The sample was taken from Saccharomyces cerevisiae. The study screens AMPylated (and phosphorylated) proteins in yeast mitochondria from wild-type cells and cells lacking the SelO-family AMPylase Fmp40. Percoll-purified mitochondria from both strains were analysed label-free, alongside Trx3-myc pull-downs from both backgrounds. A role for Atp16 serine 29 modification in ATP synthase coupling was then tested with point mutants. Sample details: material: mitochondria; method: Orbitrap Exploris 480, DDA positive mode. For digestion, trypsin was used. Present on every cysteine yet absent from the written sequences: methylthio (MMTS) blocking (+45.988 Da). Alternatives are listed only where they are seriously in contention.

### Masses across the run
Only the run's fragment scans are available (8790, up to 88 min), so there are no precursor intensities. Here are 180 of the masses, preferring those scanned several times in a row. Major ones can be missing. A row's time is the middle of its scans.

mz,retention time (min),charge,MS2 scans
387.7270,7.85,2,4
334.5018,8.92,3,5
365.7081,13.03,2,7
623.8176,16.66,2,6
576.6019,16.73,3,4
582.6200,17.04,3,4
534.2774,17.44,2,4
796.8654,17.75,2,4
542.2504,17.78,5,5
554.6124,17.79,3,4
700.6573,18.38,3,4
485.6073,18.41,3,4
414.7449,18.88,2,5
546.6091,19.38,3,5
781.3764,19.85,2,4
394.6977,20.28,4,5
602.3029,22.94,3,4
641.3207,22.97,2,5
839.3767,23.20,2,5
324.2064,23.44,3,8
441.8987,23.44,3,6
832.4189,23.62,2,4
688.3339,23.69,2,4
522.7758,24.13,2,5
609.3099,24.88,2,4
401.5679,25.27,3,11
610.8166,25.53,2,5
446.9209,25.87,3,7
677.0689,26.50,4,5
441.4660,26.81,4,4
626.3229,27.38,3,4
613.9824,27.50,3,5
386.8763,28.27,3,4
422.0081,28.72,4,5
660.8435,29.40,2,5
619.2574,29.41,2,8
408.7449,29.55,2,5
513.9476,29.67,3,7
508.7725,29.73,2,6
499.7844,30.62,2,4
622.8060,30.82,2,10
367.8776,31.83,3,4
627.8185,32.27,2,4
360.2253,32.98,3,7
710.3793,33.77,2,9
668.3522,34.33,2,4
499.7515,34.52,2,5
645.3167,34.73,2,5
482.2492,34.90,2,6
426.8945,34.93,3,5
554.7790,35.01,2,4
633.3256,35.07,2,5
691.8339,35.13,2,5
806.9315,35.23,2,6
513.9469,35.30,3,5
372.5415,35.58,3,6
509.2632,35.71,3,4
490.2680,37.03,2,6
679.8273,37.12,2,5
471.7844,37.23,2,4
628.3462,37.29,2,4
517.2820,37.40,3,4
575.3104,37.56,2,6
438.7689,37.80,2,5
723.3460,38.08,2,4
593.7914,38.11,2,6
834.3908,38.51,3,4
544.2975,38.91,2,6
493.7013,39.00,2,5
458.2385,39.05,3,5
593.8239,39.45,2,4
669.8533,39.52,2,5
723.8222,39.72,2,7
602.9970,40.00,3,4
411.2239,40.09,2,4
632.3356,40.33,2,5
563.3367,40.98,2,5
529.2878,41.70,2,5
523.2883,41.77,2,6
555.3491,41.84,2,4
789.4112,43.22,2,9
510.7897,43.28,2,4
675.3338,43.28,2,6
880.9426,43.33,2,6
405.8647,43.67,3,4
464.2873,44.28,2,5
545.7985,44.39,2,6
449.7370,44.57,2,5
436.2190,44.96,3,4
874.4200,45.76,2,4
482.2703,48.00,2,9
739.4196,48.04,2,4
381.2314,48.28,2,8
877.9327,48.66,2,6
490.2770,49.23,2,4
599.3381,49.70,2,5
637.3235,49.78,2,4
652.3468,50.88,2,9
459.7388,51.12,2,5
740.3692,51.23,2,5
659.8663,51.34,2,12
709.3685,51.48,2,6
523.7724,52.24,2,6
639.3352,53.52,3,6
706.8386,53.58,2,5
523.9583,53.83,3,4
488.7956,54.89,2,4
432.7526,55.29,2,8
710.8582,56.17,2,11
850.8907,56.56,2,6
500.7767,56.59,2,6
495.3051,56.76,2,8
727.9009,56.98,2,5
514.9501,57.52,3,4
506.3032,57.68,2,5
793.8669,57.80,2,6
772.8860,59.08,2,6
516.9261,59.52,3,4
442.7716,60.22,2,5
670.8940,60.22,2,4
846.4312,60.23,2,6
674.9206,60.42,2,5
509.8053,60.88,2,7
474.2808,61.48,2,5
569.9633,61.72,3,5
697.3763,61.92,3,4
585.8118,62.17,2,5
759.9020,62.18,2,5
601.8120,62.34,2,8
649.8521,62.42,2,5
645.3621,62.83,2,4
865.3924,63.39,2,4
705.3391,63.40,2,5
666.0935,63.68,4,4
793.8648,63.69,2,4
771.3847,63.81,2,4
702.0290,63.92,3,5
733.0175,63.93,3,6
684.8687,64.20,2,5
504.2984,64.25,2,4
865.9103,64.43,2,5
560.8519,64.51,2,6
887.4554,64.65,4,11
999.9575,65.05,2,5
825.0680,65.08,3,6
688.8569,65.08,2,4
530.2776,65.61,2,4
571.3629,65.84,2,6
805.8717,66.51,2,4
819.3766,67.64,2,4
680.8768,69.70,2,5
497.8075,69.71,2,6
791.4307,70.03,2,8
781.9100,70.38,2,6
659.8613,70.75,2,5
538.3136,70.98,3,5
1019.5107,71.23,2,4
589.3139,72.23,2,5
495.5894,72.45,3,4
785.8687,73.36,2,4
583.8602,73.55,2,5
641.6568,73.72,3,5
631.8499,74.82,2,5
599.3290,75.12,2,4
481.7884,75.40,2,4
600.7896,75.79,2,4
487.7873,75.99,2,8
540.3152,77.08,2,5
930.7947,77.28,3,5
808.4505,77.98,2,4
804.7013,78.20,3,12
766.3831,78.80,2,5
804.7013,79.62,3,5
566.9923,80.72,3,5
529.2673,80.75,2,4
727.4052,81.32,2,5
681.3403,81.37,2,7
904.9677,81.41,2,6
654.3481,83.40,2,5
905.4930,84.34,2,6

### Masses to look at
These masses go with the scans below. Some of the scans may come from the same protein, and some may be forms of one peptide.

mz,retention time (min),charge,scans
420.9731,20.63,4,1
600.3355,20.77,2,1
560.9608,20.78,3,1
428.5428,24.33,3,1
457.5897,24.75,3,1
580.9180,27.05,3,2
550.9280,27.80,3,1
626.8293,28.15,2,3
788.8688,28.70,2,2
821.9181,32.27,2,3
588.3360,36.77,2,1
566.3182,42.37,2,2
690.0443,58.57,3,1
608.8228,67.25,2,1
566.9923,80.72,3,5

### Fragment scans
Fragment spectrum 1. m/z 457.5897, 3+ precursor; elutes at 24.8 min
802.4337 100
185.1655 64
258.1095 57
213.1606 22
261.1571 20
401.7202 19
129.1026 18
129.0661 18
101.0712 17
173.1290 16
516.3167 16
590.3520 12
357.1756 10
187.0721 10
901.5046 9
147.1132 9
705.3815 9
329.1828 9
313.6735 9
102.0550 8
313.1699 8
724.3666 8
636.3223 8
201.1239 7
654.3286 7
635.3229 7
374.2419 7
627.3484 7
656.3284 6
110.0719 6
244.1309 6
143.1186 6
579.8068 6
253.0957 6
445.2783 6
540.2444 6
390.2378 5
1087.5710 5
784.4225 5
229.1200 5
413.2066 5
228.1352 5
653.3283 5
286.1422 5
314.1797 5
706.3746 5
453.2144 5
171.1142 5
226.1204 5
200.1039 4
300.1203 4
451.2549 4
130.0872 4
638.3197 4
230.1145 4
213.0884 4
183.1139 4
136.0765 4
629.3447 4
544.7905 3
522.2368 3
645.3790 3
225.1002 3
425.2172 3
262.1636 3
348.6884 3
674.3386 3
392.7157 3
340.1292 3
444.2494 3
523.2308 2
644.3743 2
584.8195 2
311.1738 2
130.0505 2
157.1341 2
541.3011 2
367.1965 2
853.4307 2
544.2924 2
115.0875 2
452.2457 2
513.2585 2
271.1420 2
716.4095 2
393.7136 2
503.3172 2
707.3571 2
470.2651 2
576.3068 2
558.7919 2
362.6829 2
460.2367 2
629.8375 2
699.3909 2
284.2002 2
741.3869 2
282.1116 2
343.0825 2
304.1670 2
Interpreted peaks: [(102.0550, "immonium E"), (129.1026, "y1-18"), (130.0872, "y1-17"), (147.1132, "y1"), (185.1655, "a2"), (213.1606, "b2"), (228.1352, "internal VAG"), (244.1309, "y2-18"), (258.1095, "internal AGE"), (282.1116, "internal PDS-18"), (284.2002, "b3"), (286.1422, "internal GEV"), (300.1203, "internal PDS"), (390.2378, "y3"), (392.7157, "y7-18^2"), (401.7202, "y7^2"), (413.2066, "internal PDSL"), (444.2494, "internal DSLK"), (451.2549, "y8^2"), (452.2457, "b5-18"), (470.2651, "b5"), (503.3172, "y4"), (541.3011, "internal PDSLK"), (544.2924, "y10^2"), (579.8068, "y11^2"), (590.3520, "y5"), (629.3447, "y12^2"), (656.3284, "internal PDSLKD"), (705.3815, "y6"), (784.4225, "y7-18"), (802.4337, "y7"), (901.5046, "y8"), (1087.5710, "y10")]
Ranked matches:
* IVAGEVPDSLKDK	0.99
Protein: Heat shock protein 78, mitochondrial (HSP78, P33416)
Likely interfering peptide: SLDHSIAQAAINK [z=3] - b2 201.1239, y2 261.1571, y3 374.2419, y4 445.2783, b4 453.2144, y5 516.3167, b5 540.2444, y6 644.3743, b6 653.3283, b7 724.3666

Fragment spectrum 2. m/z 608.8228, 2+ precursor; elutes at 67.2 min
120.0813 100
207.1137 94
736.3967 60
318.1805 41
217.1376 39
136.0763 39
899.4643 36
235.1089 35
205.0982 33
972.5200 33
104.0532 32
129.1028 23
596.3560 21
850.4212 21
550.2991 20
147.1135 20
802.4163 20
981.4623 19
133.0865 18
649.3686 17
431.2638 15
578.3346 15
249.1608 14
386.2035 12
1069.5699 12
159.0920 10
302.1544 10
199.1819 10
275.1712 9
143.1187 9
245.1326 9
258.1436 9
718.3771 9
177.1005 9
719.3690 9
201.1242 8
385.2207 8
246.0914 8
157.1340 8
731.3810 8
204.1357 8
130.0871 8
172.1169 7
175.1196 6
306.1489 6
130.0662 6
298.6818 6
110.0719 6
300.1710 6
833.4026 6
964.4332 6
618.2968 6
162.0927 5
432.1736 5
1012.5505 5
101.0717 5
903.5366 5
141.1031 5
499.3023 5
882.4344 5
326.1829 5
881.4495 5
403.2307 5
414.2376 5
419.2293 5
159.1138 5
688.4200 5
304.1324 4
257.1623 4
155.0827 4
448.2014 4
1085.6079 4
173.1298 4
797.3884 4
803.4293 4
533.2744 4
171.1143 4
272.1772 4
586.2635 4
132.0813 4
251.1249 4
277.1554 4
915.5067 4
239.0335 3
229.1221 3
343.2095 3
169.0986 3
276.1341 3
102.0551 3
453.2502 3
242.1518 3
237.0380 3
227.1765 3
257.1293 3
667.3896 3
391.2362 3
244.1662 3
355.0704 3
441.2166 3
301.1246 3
Interpreted peaks: [(120.0813, "immonium F"), (129.1028, "y1-18"), (130.0871, "y1-17"), (136.0763, "immonium Y"), (147.1135, "y1"), (177.1005, "a2"), (204.1357, "y2"), (205.0982, "b2"), (300.1710, "b3-18"), (306.1489, "internal SAF"), (318.1805, "b3"), (414.2376, "y4-17"), (419.2293, "internal SAFL"), (431.2638, "y4"), (578.3346, "y5"), (649.3686, "y6"), (719.3690, "y7-17"), (736.3967, "y7"), (881.4495, "b8-18"), (882.4344, "y8-17"), (899.4643, "b8"), (1012.5505, "y9"), (1069.5699, "y10")]
Ranked matches:
* FGLYSAFLNGK	0.99
Protein: Iron-sulfur cluster assembly factor IBA57, mitochondrial (IBA57, P47158)

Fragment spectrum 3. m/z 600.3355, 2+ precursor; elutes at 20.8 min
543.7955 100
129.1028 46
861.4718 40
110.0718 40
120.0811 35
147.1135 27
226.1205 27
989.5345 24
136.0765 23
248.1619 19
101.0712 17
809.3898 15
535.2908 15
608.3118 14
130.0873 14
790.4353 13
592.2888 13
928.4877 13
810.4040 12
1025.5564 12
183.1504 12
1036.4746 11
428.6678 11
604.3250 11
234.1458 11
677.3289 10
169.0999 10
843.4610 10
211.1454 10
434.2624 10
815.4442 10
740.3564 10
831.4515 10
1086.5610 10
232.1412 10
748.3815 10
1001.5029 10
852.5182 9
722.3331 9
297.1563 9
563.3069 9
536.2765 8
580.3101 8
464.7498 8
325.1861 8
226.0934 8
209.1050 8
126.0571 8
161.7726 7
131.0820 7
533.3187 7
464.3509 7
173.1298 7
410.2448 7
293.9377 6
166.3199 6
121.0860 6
Interpreted peaks: [(101.0712, "immonium Q"), (129.1028, "y1-18"), (130.0873, "y1-17"), (147.1135, "y1"), (183.1504, "a2"), (211.1454, "b2"), (248.1619, "y2"), (297.1563, "internal PQA"), (410.2448, "b4"), (434.2624, "y4"), (543.7955, "y10^2"), (790.4353, "y7"), (843.4610, "y8-18"), (861.4718, "y8"), (989.5345, "y9")]
Ranked matches:
* LPQAQEVSVTK	0.99
Protein: Eisosome protein SEG1 (SEG1, Q04279)

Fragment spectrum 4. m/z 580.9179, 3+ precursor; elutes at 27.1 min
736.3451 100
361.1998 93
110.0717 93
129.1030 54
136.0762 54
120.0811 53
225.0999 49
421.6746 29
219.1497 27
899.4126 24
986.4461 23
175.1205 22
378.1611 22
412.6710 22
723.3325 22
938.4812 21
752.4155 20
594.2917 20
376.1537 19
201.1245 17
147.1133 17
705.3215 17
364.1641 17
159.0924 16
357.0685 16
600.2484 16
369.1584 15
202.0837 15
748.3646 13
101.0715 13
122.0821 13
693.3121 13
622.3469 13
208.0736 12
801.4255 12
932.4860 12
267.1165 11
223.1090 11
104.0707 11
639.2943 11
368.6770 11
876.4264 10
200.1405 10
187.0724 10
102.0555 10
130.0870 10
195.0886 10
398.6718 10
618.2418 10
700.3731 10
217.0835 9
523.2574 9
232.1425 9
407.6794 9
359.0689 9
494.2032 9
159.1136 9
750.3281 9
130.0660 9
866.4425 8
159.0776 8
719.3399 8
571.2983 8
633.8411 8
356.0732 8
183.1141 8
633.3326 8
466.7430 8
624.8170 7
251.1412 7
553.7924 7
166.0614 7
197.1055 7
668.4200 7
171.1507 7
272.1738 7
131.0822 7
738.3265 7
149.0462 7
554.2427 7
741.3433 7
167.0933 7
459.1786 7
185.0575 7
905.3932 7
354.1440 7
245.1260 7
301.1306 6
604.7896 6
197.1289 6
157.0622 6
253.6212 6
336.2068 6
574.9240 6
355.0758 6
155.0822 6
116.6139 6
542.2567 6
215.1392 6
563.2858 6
Interpreted peaks: [(102.0555, "immonium E"), (110.0717, "immonium H"), (136.0762, "immonium Y"), (159.0924, "immonium W"), (175.1205, "y1"), (197.1055, "a2"), (225.0999, "b2"), (354.1440, "b3"), (361.1998, "y2"), (368.6770, "y5^2"), (369.1584, "b6-18^2"), (376.1537, "internal PYD"), (378.1611, "b6^2"), (412.6710, "b7-18^2"), (421.6746, "b7^2"), (494.2032, "b8-18^2"), (574.9240, "precursor-18^3"), (600.2484, "b5-18"), (639.2943, "y4"), (736.3451, "y5"), (750.3281, "y11-17^2"), (899.4126, "y6"), (986.4461, "y7")]
Ranked matches:
* SHEYTHSYPYDWR	0.99
Protein: Isoleucine--tRNA ligase, mitochondrial (ISM1, P48526)

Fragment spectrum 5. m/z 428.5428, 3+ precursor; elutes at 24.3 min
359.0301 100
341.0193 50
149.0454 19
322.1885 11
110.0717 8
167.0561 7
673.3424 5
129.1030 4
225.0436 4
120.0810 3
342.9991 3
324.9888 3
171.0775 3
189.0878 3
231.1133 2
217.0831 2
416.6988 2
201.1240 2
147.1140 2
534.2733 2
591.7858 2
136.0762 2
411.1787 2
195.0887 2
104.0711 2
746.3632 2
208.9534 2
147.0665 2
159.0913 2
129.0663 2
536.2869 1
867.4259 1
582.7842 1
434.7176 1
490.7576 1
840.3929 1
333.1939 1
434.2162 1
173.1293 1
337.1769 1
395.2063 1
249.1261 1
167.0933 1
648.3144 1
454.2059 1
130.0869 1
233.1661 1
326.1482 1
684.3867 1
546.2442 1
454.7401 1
Interpreted peaks: [(110.0717, "immonium H"), (120.0810, "immonium F"), (189.0878, "a2"), (217.0831, "b2"), (322.1885, "y2"), (337.1769, "y5^2"), (434.2162, "y7^2"), (434.7176, "y7^2 13C"), (490.7576, "y8^2"), (534.2733, "y9^2"), (536.2869, "y4"), (546.2442, "b10-18^2"), (582.7842, "y10-18^2"), (591.7858, "y10^2"), (673.3424, "y5"), (867.4259, "y7")]
Ranked matches:
* TDSLGHHVDFR	0.95
Protein: Heat shock protein 78, mitochondrial (HSP78, P33416)

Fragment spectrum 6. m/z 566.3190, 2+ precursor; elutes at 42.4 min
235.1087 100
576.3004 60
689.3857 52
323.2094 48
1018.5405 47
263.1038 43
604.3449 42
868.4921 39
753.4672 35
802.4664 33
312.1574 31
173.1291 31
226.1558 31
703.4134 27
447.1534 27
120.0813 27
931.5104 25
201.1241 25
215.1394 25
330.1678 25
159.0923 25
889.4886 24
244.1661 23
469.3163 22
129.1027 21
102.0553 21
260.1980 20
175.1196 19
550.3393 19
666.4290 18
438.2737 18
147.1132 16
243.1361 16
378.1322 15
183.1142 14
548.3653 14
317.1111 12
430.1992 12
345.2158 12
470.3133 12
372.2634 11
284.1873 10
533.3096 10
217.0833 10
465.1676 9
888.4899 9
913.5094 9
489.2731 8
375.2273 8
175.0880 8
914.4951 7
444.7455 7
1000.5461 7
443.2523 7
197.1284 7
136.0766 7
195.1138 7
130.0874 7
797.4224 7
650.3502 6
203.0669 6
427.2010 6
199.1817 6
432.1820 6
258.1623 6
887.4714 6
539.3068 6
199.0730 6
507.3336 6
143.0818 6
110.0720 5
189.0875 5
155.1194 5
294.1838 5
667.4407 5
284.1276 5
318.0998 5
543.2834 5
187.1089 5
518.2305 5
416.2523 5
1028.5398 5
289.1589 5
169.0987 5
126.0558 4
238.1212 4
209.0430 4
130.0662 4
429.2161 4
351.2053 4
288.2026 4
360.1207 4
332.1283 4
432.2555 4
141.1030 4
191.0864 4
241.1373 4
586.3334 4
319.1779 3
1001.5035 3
Interpreted peaks: [(102.0553, "immonium E"), (129.1027, "y1-18"), (130.0874, "y1-17"), (147.1132, "y1"), (173.1291, "a2"), (183.1142, "b2-18"), (201.1241, "b2"), (260.1980, "y2"), (312.1574, "b3-18"), (317.1111, "internal SND"), (330.1678, "b3"), (375.2273, "y3"), (443.2523, "b4"), (489.2731, "y4"), (576.3004, "y5"), (689.3857, "y6"), (802.4664, "y7"), (913.5094, "y8-18"), (914.4951, "y8-17"), (931.5104, "y8"), (1018.5405, "y9")]
Ranked matches:
* LSELLSNDLK	0.99
Protein: Small ribosomal subunit protein uS17m (MRPS17, Q03246)

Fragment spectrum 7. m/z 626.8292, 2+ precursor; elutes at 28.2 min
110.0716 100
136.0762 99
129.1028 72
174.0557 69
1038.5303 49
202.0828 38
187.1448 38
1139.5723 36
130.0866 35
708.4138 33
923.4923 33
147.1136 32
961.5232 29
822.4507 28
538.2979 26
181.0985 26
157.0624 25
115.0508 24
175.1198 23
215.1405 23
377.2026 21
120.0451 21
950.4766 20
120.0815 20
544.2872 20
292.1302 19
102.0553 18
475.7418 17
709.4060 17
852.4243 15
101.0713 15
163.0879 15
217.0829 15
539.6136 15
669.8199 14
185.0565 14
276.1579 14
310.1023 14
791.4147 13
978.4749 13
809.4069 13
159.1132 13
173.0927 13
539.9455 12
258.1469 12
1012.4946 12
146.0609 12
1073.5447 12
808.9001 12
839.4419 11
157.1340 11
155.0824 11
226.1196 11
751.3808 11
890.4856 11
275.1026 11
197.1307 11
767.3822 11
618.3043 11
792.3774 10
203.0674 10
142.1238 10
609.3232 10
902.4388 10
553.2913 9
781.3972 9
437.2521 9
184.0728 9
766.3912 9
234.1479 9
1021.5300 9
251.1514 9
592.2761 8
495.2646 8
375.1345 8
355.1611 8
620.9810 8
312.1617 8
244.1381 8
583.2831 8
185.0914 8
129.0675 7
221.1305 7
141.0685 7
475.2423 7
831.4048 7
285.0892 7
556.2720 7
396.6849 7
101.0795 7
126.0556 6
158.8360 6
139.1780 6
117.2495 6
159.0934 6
Interpreted peaks: [(136.0762, "immonium Y"), (175.1198, "y1"), (187.1448, "a2"), (197.1307, "b2-18"), (215.1405, "b2"), (437.2521, "y3"), (538.2979, "y4"), (708.4138, "y6"), (822.4507, "y7"), (923.4923, "y8"), (1038.5303, "y9"), (1139.5723, "y10")]
Ranked matches:
* ITDTNGITYVR	0.99
Protein: Presequence protease, mitochondrial (CYM1, P32898)

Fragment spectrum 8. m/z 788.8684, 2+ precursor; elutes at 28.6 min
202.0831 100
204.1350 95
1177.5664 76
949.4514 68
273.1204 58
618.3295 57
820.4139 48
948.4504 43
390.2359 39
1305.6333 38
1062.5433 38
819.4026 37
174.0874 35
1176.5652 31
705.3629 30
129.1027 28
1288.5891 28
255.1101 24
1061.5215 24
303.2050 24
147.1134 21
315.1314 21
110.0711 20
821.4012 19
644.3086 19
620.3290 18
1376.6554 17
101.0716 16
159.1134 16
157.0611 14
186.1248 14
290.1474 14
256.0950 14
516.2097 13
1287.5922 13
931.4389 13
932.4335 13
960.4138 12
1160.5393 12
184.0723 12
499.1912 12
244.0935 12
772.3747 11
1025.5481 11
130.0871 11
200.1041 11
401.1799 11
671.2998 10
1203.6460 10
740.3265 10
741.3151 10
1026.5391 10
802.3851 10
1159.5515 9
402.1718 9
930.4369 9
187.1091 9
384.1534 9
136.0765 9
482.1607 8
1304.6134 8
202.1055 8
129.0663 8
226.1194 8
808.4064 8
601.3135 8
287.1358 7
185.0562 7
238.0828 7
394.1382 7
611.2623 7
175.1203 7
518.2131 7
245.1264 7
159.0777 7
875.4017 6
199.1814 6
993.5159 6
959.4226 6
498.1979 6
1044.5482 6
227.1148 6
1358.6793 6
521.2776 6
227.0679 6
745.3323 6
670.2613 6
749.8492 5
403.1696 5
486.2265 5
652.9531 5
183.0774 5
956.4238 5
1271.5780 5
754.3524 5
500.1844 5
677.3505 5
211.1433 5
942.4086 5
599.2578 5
Interpreted peaks: [(101.0716, "immonium Q"), (129.1027, "y1-18"), (130.0871, "y1-17"), (147.1134, "y1"), (159.0777, "internal SA"), (174.0874, "a2"), (184.0723, "b2-18"), (185.0562, "b2-17"), (186.1248, "y2-18"), (187.1091, "y2-17"), (200.1041, "internal AQ"), (202.0831, "b2"), (204.1350, "y2"), (244.0935, "internal QD"), (245.1264, "a3"), (255.1101, "b3-18"), (256.0950, "b3-17"), (273.1204, "b3"), (287.1358, "internal SAQ"), (303.2050, "y3"), (315.1314, "internal AQD"), (384.1534, "b4-17"), (390.2359, "y4"), (401.1799, "b4"), (403.1696, "internal SPMS"), (498.1979, "b5-18"), (516.2097, "b5"), (521.2776, "y5"), (618.3295, "y6"), (705.3629, "y7"), (740.3265, "b7-18"), (741.3151, "b7-17"), (802.3851, "y8-17"), (819.4026, "y8"), (930.4369, "y9-18"), (948.4504, "y9"), (1176.5652, "y11"), (1287.5922, "y12-17"), (1304.6134, "y12")]
Ranked matches:
* NSAQDLENSPMSVGK	0.99
Protein: Protein CCC1 (CCC1, P47818)

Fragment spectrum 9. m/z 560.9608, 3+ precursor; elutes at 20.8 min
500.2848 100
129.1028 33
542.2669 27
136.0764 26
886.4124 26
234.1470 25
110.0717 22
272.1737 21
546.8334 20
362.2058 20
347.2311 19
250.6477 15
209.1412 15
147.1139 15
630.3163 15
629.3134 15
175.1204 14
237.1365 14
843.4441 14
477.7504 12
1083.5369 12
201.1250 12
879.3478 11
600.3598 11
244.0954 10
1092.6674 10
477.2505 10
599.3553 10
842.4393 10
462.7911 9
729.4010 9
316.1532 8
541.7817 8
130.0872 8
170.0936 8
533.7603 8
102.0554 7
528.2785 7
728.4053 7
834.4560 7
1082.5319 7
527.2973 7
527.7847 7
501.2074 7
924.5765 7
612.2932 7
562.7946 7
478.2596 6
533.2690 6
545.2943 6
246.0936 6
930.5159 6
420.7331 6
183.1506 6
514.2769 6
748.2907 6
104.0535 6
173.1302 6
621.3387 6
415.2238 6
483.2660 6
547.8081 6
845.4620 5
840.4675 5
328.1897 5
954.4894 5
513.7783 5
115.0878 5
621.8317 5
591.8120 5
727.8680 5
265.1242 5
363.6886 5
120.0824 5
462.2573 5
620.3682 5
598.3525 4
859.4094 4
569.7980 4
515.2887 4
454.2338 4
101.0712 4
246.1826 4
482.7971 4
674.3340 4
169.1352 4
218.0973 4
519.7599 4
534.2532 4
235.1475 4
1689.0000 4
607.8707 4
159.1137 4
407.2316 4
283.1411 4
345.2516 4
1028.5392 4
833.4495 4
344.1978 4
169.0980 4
Interpreted peaks: [(102.0554, "immonium E"), (110.0717, "immonium H"), (136.0764, "immonium Y"), (175.1204, "y1"), (250.6477, "y4^2"), (363.6886, "b6^2"), (454.2338, "internal PLNE"), (477.2505, "b8^2"), (477.7504, "b8^2 13C"), (478.2596, "y8^2"), (483.2660, "y4-17"), (500.2848, "y4"), (541.7817, "b9^2"), (599.3553, "y5"), (612.2932, "b5-17"), (621.8317, "y11-18^2"), (629.3134, "b5"), (728.4053, "y6"), (842.4393, "y7"), (1082.5319, "b9")]
Ranked matches:
* KYEHAPLNEVPVER	0.99
Protein: ULP1-interacting protein 4 (UIP4, Q08926)

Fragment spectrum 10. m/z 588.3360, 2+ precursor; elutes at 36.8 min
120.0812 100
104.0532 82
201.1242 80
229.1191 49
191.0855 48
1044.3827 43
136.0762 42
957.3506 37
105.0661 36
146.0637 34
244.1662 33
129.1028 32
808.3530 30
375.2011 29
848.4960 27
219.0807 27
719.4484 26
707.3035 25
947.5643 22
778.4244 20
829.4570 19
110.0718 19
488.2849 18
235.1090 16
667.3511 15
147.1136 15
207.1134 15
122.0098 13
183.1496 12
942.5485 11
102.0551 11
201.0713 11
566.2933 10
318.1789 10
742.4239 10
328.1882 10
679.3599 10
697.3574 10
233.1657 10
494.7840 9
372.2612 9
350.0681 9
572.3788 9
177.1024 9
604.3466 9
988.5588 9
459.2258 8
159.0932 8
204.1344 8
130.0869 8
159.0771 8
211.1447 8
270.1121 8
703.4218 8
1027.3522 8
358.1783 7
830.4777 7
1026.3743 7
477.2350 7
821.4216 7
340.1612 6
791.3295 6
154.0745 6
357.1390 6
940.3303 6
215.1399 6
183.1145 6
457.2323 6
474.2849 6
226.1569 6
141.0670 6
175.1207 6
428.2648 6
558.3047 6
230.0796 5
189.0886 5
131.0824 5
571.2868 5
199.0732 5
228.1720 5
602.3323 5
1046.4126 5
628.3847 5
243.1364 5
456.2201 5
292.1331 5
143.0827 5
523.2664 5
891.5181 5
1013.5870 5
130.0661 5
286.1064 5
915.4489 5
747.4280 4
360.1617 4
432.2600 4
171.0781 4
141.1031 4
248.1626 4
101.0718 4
Interpreted peaks: [(104.0532, "immonium M"), (120.0812, "immonium F"), (129.1028, "y1-18"), (130.0869, "y1-17"), (147.1136, "y1"), (183.1145, "b2-17"), (226.1569, "y2-18"), (244.1662, "y2"), (372.2612, "y3"), (558.3047, "b5"), (829.4570, "y7")]
Ranked matches:
* KAFPNM(+15.99)VKPK	0.60
* another sequence or form	0.40
Protein: UPF0507 protein YML002W (YML002W, P0CF17) (or a close relative), if the peptide is right

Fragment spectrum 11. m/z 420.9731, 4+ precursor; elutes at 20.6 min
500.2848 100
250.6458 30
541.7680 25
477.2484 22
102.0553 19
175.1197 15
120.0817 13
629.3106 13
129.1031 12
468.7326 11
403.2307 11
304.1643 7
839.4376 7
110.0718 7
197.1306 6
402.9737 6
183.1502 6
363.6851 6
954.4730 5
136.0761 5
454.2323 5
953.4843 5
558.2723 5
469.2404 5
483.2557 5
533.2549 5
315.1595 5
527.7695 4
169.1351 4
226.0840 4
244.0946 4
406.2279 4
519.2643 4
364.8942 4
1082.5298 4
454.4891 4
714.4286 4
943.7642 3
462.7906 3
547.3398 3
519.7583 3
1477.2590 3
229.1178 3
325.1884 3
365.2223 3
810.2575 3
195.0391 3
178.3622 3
The same neutral mass as scan 9, in a different charge state and at about the same time. Recurring here: that scan's b5, b6^2, b8^2, b9, b9^2, y1, y4 and y4^2.
Interpreted peaks: [(102.0553, "immonium E"), (110.0718, "immonium H"), (136.0761, "immonium Y"), (169.1351, "internal VP-28"), (175.1197, "y1"), (197.1306, "internal VP"), (226.0840, "internal NE-18"), (229.1178, "internal EV"), (244.0946, "internal NE"), (250.6458, "y4^2"), (304.1643, "y2"), (315.1595, "b5^2"), (325.1884, "internal PLN"), (363.6851, "b6^2"), (403.2307, "y3"), (454.2323, "internal PLNE"), (468.7326, "b8-17^2"), (477.2484, "b8^2"), (483.2557, "y4-17"), (500.2848, "y4"), (533.2549, "b9-17^2"), (541.7680, "b9^2"), (558.2723, "b4"), (629.3106, "b5"), (839.4376, "b7"), (953.4843, "b8"), (1082.5298, "b9")]
Ranked matches:
* KYEHAPLNEVPVER	0.99
Protein: ULP1-interacting protein 4 (UIP4, Q08926)

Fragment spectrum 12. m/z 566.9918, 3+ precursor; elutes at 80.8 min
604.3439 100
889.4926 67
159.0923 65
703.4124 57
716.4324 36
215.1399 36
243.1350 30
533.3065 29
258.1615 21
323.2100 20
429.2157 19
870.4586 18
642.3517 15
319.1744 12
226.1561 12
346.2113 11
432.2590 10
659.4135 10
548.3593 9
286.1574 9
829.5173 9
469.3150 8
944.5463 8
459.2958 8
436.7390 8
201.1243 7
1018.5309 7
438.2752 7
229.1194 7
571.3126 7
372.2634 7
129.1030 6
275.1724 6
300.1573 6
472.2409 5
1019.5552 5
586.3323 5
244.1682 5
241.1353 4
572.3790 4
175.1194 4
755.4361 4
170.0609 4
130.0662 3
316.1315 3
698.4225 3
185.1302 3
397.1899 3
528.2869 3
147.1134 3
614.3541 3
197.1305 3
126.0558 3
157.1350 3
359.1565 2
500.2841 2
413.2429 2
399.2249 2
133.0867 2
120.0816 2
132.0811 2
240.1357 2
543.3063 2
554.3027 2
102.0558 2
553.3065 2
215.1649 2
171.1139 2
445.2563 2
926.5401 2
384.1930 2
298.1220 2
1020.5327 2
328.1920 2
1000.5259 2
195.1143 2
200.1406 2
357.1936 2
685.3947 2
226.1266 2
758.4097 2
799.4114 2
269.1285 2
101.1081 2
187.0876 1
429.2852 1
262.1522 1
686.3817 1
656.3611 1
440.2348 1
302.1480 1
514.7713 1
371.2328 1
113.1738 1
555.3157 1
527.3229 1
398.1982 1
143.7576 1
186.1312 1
Interpreted peaks: [(101.1081, "immonium K"), (129.1030, "y1-18"), (147.1134, "y1"), (200.1406, "y2-18"), (201.1243, "y2-17"), (275.1724, "y3"), (286.1574, "b5^2"), (300.1573, "internal ALD"), (346.2113, "y4"), (359.1565, "b3"), (371.2328, "internal LGSL"), (399.2249, "internal DLVA"), (413.2429, "internal ALDL"), (459.2958, "y5"), (472.2409, "b4"), (553.3065, "b5-18"), (571.3126, "b5"), (572.3790, "y6"), (614.3541, "a6"), (642.3517, "b6"), (659.4135, "y7"), (698.4225, "y8-18"), (716.4324, "y8"), (755.4361, "b7"), (829.5173, "y9"), (870.4586, "b8"), (926.5401, "y10-18"), (944.5463, "y10")]
Ranked matches:
* DKDLVALDLGSLIAGAK	0.99
Protein: Heat shock protein 78, mitochondrial (HSP78, P33416)

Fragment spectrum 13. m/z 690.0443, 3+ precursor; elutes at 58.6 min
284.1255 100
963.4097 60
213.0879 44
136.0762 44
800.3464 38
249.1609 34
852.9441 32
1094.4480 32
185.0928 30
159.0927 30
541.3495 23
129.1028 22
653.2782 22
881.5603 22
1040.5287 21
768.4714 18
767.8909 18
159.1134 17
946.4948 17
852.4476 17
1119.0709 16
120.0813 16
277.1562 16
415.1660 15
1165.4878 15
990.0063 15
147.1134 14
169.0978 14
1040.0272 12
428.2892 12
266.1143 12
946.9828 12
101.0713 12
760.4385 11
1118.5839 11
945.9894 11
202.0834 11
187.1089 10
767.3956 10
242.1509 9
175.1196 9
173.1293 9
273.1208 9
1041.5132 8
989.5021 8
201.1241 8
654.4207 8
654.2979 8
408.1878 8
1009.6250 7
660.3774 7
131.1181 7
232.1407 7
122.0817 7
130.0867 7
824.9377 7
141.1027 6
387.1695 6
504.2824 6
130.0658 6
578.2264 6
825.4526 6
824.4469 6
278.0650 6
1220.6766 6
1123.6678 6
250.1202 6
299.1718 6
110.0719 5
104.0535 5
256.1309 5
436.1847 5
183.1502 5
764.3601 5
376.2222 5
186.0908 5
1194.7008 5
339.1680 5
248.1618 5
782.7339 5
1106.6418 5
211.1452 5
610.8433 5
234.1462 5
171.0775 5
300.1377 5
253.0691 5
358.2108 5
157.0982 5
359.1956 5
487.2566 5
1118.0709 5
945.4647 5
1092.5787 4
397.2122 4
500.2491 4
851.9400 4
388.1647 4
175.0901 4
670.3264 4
Interpreted peaks: [(110.0719, "immonium H"), (129.1028, "y1-18"), (130.0867, "y1-17"), (136.0762, "immonium Y"), (147.1134, "y1"), (273.1208, "b3"), (408.1878, "a4"), (428.2892, "y4"), (436.1847, "b4"), (610.8433, "y12^2"), (660.3774, "y13^2"), (670.3264, "b13-18^2"), (760.4385, "y15^2"), (945.4647, "b9-17"), (1106.6418, "y11"), (1220.6766, "y12")]
Ranked matches:
* ASNYISIVNNGSHGLLPAIK	0.90
Protein: Vacuole morphology and inheritance protein 14 (VAC14, Q06708)
Likely interfering peptide: SVANQLNLPVLGR [z=2] - y1 175.1196, b2 187.1089, y2 232.1407, b5 500.2491, y5 541.3495, y7 768.4714, y8 881.5603, y9 1009.6250, y10 1123.6678, y11 1194.7008

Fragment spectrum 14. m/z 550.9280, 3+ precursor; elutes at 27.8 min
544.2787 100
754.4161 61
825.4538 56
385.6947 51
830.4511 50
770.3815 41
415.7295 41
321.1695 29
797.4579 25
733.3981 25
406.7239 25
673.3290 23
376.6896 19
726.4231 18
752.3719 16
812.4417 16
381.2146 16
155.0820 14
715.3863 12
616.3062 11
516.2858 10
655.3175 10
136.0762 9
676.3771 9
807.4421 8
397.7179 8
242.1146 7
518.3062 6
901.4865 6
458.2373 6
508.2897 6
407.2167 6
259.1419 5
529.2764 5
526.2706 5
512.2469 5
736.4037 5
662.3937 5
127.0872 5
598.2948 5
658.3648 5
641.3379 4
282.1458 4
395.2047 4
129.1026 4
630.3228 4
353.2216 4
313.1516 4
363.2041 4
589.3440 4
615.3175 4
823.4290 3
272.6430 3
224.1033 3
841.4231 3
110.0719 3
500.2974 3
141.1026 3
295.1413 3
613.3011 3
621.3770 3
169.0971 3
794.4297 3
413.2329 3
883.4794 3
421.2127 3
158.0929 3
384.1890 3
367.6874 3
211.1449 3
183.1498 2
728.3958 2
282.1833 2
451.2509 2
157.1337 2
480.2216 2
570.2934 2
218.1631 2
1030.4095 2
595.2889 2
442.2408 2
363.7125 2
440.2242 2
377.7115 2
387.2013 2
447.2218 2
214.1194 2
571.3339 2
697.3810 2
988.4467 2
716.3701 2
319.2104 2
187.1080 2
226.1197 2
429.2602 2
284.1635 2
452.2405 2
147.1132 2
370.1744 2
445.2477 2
Interpreted peaks: [(110.0719, "immonium H"), (136.0762, "immonium Y"), (158.0929, "y1-17"), (395.2047, "y3"), (447.2218, "y8-17^2"), (480.2216, "b4"), (508.2897, "y4"), (621.3770, "y5"), (736.4037, "y6"), (823.4290, "y7"), (1030.4095, "b10")]
Ranked matches:
* HDNLSSSSSDIIYGR	0.90
Protein: Protein CCC1 (CCC1, P47818)

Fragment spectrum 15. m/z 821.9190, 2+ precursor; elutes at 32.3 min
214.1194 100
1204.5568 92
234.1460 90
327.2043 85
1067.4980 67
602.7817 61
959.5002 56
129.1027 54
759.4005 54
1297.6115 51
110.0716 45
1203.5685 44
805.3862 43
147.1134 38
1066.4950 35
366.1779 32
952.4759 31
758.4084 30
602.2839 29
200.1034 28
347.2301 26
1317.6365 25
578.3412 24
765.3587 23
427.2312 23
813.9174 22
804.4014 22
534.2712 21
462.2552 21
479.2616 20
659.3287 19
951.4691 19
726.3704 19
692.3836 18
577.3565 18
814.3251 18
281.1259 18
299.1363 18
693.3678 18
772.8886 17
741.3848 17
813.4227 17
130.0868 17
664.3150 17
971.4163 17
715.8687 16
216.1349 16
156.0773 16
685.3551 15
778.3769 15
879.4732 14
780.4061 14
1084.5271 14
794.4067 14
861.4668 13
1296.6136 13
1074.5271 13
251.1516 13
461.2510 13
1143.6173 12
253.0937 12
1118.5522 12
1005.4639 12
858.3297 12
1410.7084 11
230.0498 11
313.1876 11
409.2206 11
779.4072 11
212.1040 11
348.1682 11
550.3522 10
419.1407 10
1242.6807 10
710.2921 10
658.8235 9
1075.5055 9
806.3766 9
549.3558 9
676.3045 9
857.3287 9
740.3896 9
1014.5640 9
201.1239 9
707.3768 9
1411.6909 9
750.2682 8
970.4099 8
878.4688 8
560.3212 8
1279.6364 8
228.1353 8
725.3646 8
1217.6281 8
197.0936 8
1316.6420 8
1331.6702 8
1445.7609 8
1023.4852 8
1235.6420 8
Interpreted peaks: [(110.0716, "immonium H"), (129.1027, "y1-18"), (130.0868, "y1-17"), (147.1134, "y1"), (197.0936, "b2-17"), (214.1194, "b2"), (216.1349, "y2-18"), (234.1460, "y2"), (327.2043, "b3"), (347.2301, "y3"), (366.1779, "internal LHD"), (419.1407, "internal TSDD"), (462.2552, "y4"), (479.2616, "internal LLHD"), (560.3212, "b5-17"), (602.2839, "y11^2"), (658.8235, "y12^2"), (664.3150, "y6"), (692.3836, "b6"), (765.3587, "y7"), (779.4072, "b7"), (878.4688, "b8"), (951.4691, "y9"), (1066.4950, "y10"), (1296.6136, "b12"), (1316.6420, "y12")]
Ranked matches:
* VNLLHDSVTSDDISK	0.99
Protein: Heat shock protein 78, mitochondrial (HSP78, P33416)

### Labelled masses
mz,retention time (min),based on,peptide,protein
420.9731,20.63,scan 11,KYEHAPLNEVPVER,UIP4
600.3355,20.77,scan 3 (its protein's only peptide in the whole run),LPQAQEVSVTK,SEG1 (rests on one peptide)
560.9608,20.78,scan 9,KYEHAPLNEVPVER,UIP4
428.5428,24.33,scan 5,TDSLGHHVDFR,HSP78
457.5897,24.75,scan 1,IVAGEVPDSLKDK,HSP78
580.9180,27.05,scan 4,SHEYTHSYPYDWR,ISM1
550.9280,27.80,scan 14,HDNLSSSSSDIIYGR,CCC1
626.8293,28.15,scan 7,ITDTNGITYVR,CYM1
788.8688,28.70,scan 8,NSAQDLENSPMSVGK,CCC1
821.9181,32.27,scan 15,VNLLHDSVTSDDISK,HSP78
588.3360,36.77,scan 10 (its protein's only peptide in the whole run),KAFPNM(+15.99)VKPK (uncertain),"YML002W (or a close relative), if the peptide is right (rests on one peptide)"
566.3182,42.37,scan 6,LSELLSNDLK,MRPS17
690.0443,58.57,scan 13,ASNYISIVNNGSHGLLPAIK,VAC14
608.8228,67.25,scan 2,FGLYSAFLNGK,IBA57
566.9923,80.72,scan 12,DKDLVALDLGSLIAGAK,HSP78

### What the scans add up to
- Scans 1, 5, 12 and 15: 4 peptides of Heat shock protein 78, mitochondrial (HSP78, P33416). These scans cover residues 160-187, 460-474 and 636-646 of its 811 residues.
- Scans 8 and 14: 2 peptides of Protein CCC1 (CCC1, P47818). These scans cover residues 45-74 of its 322 residues.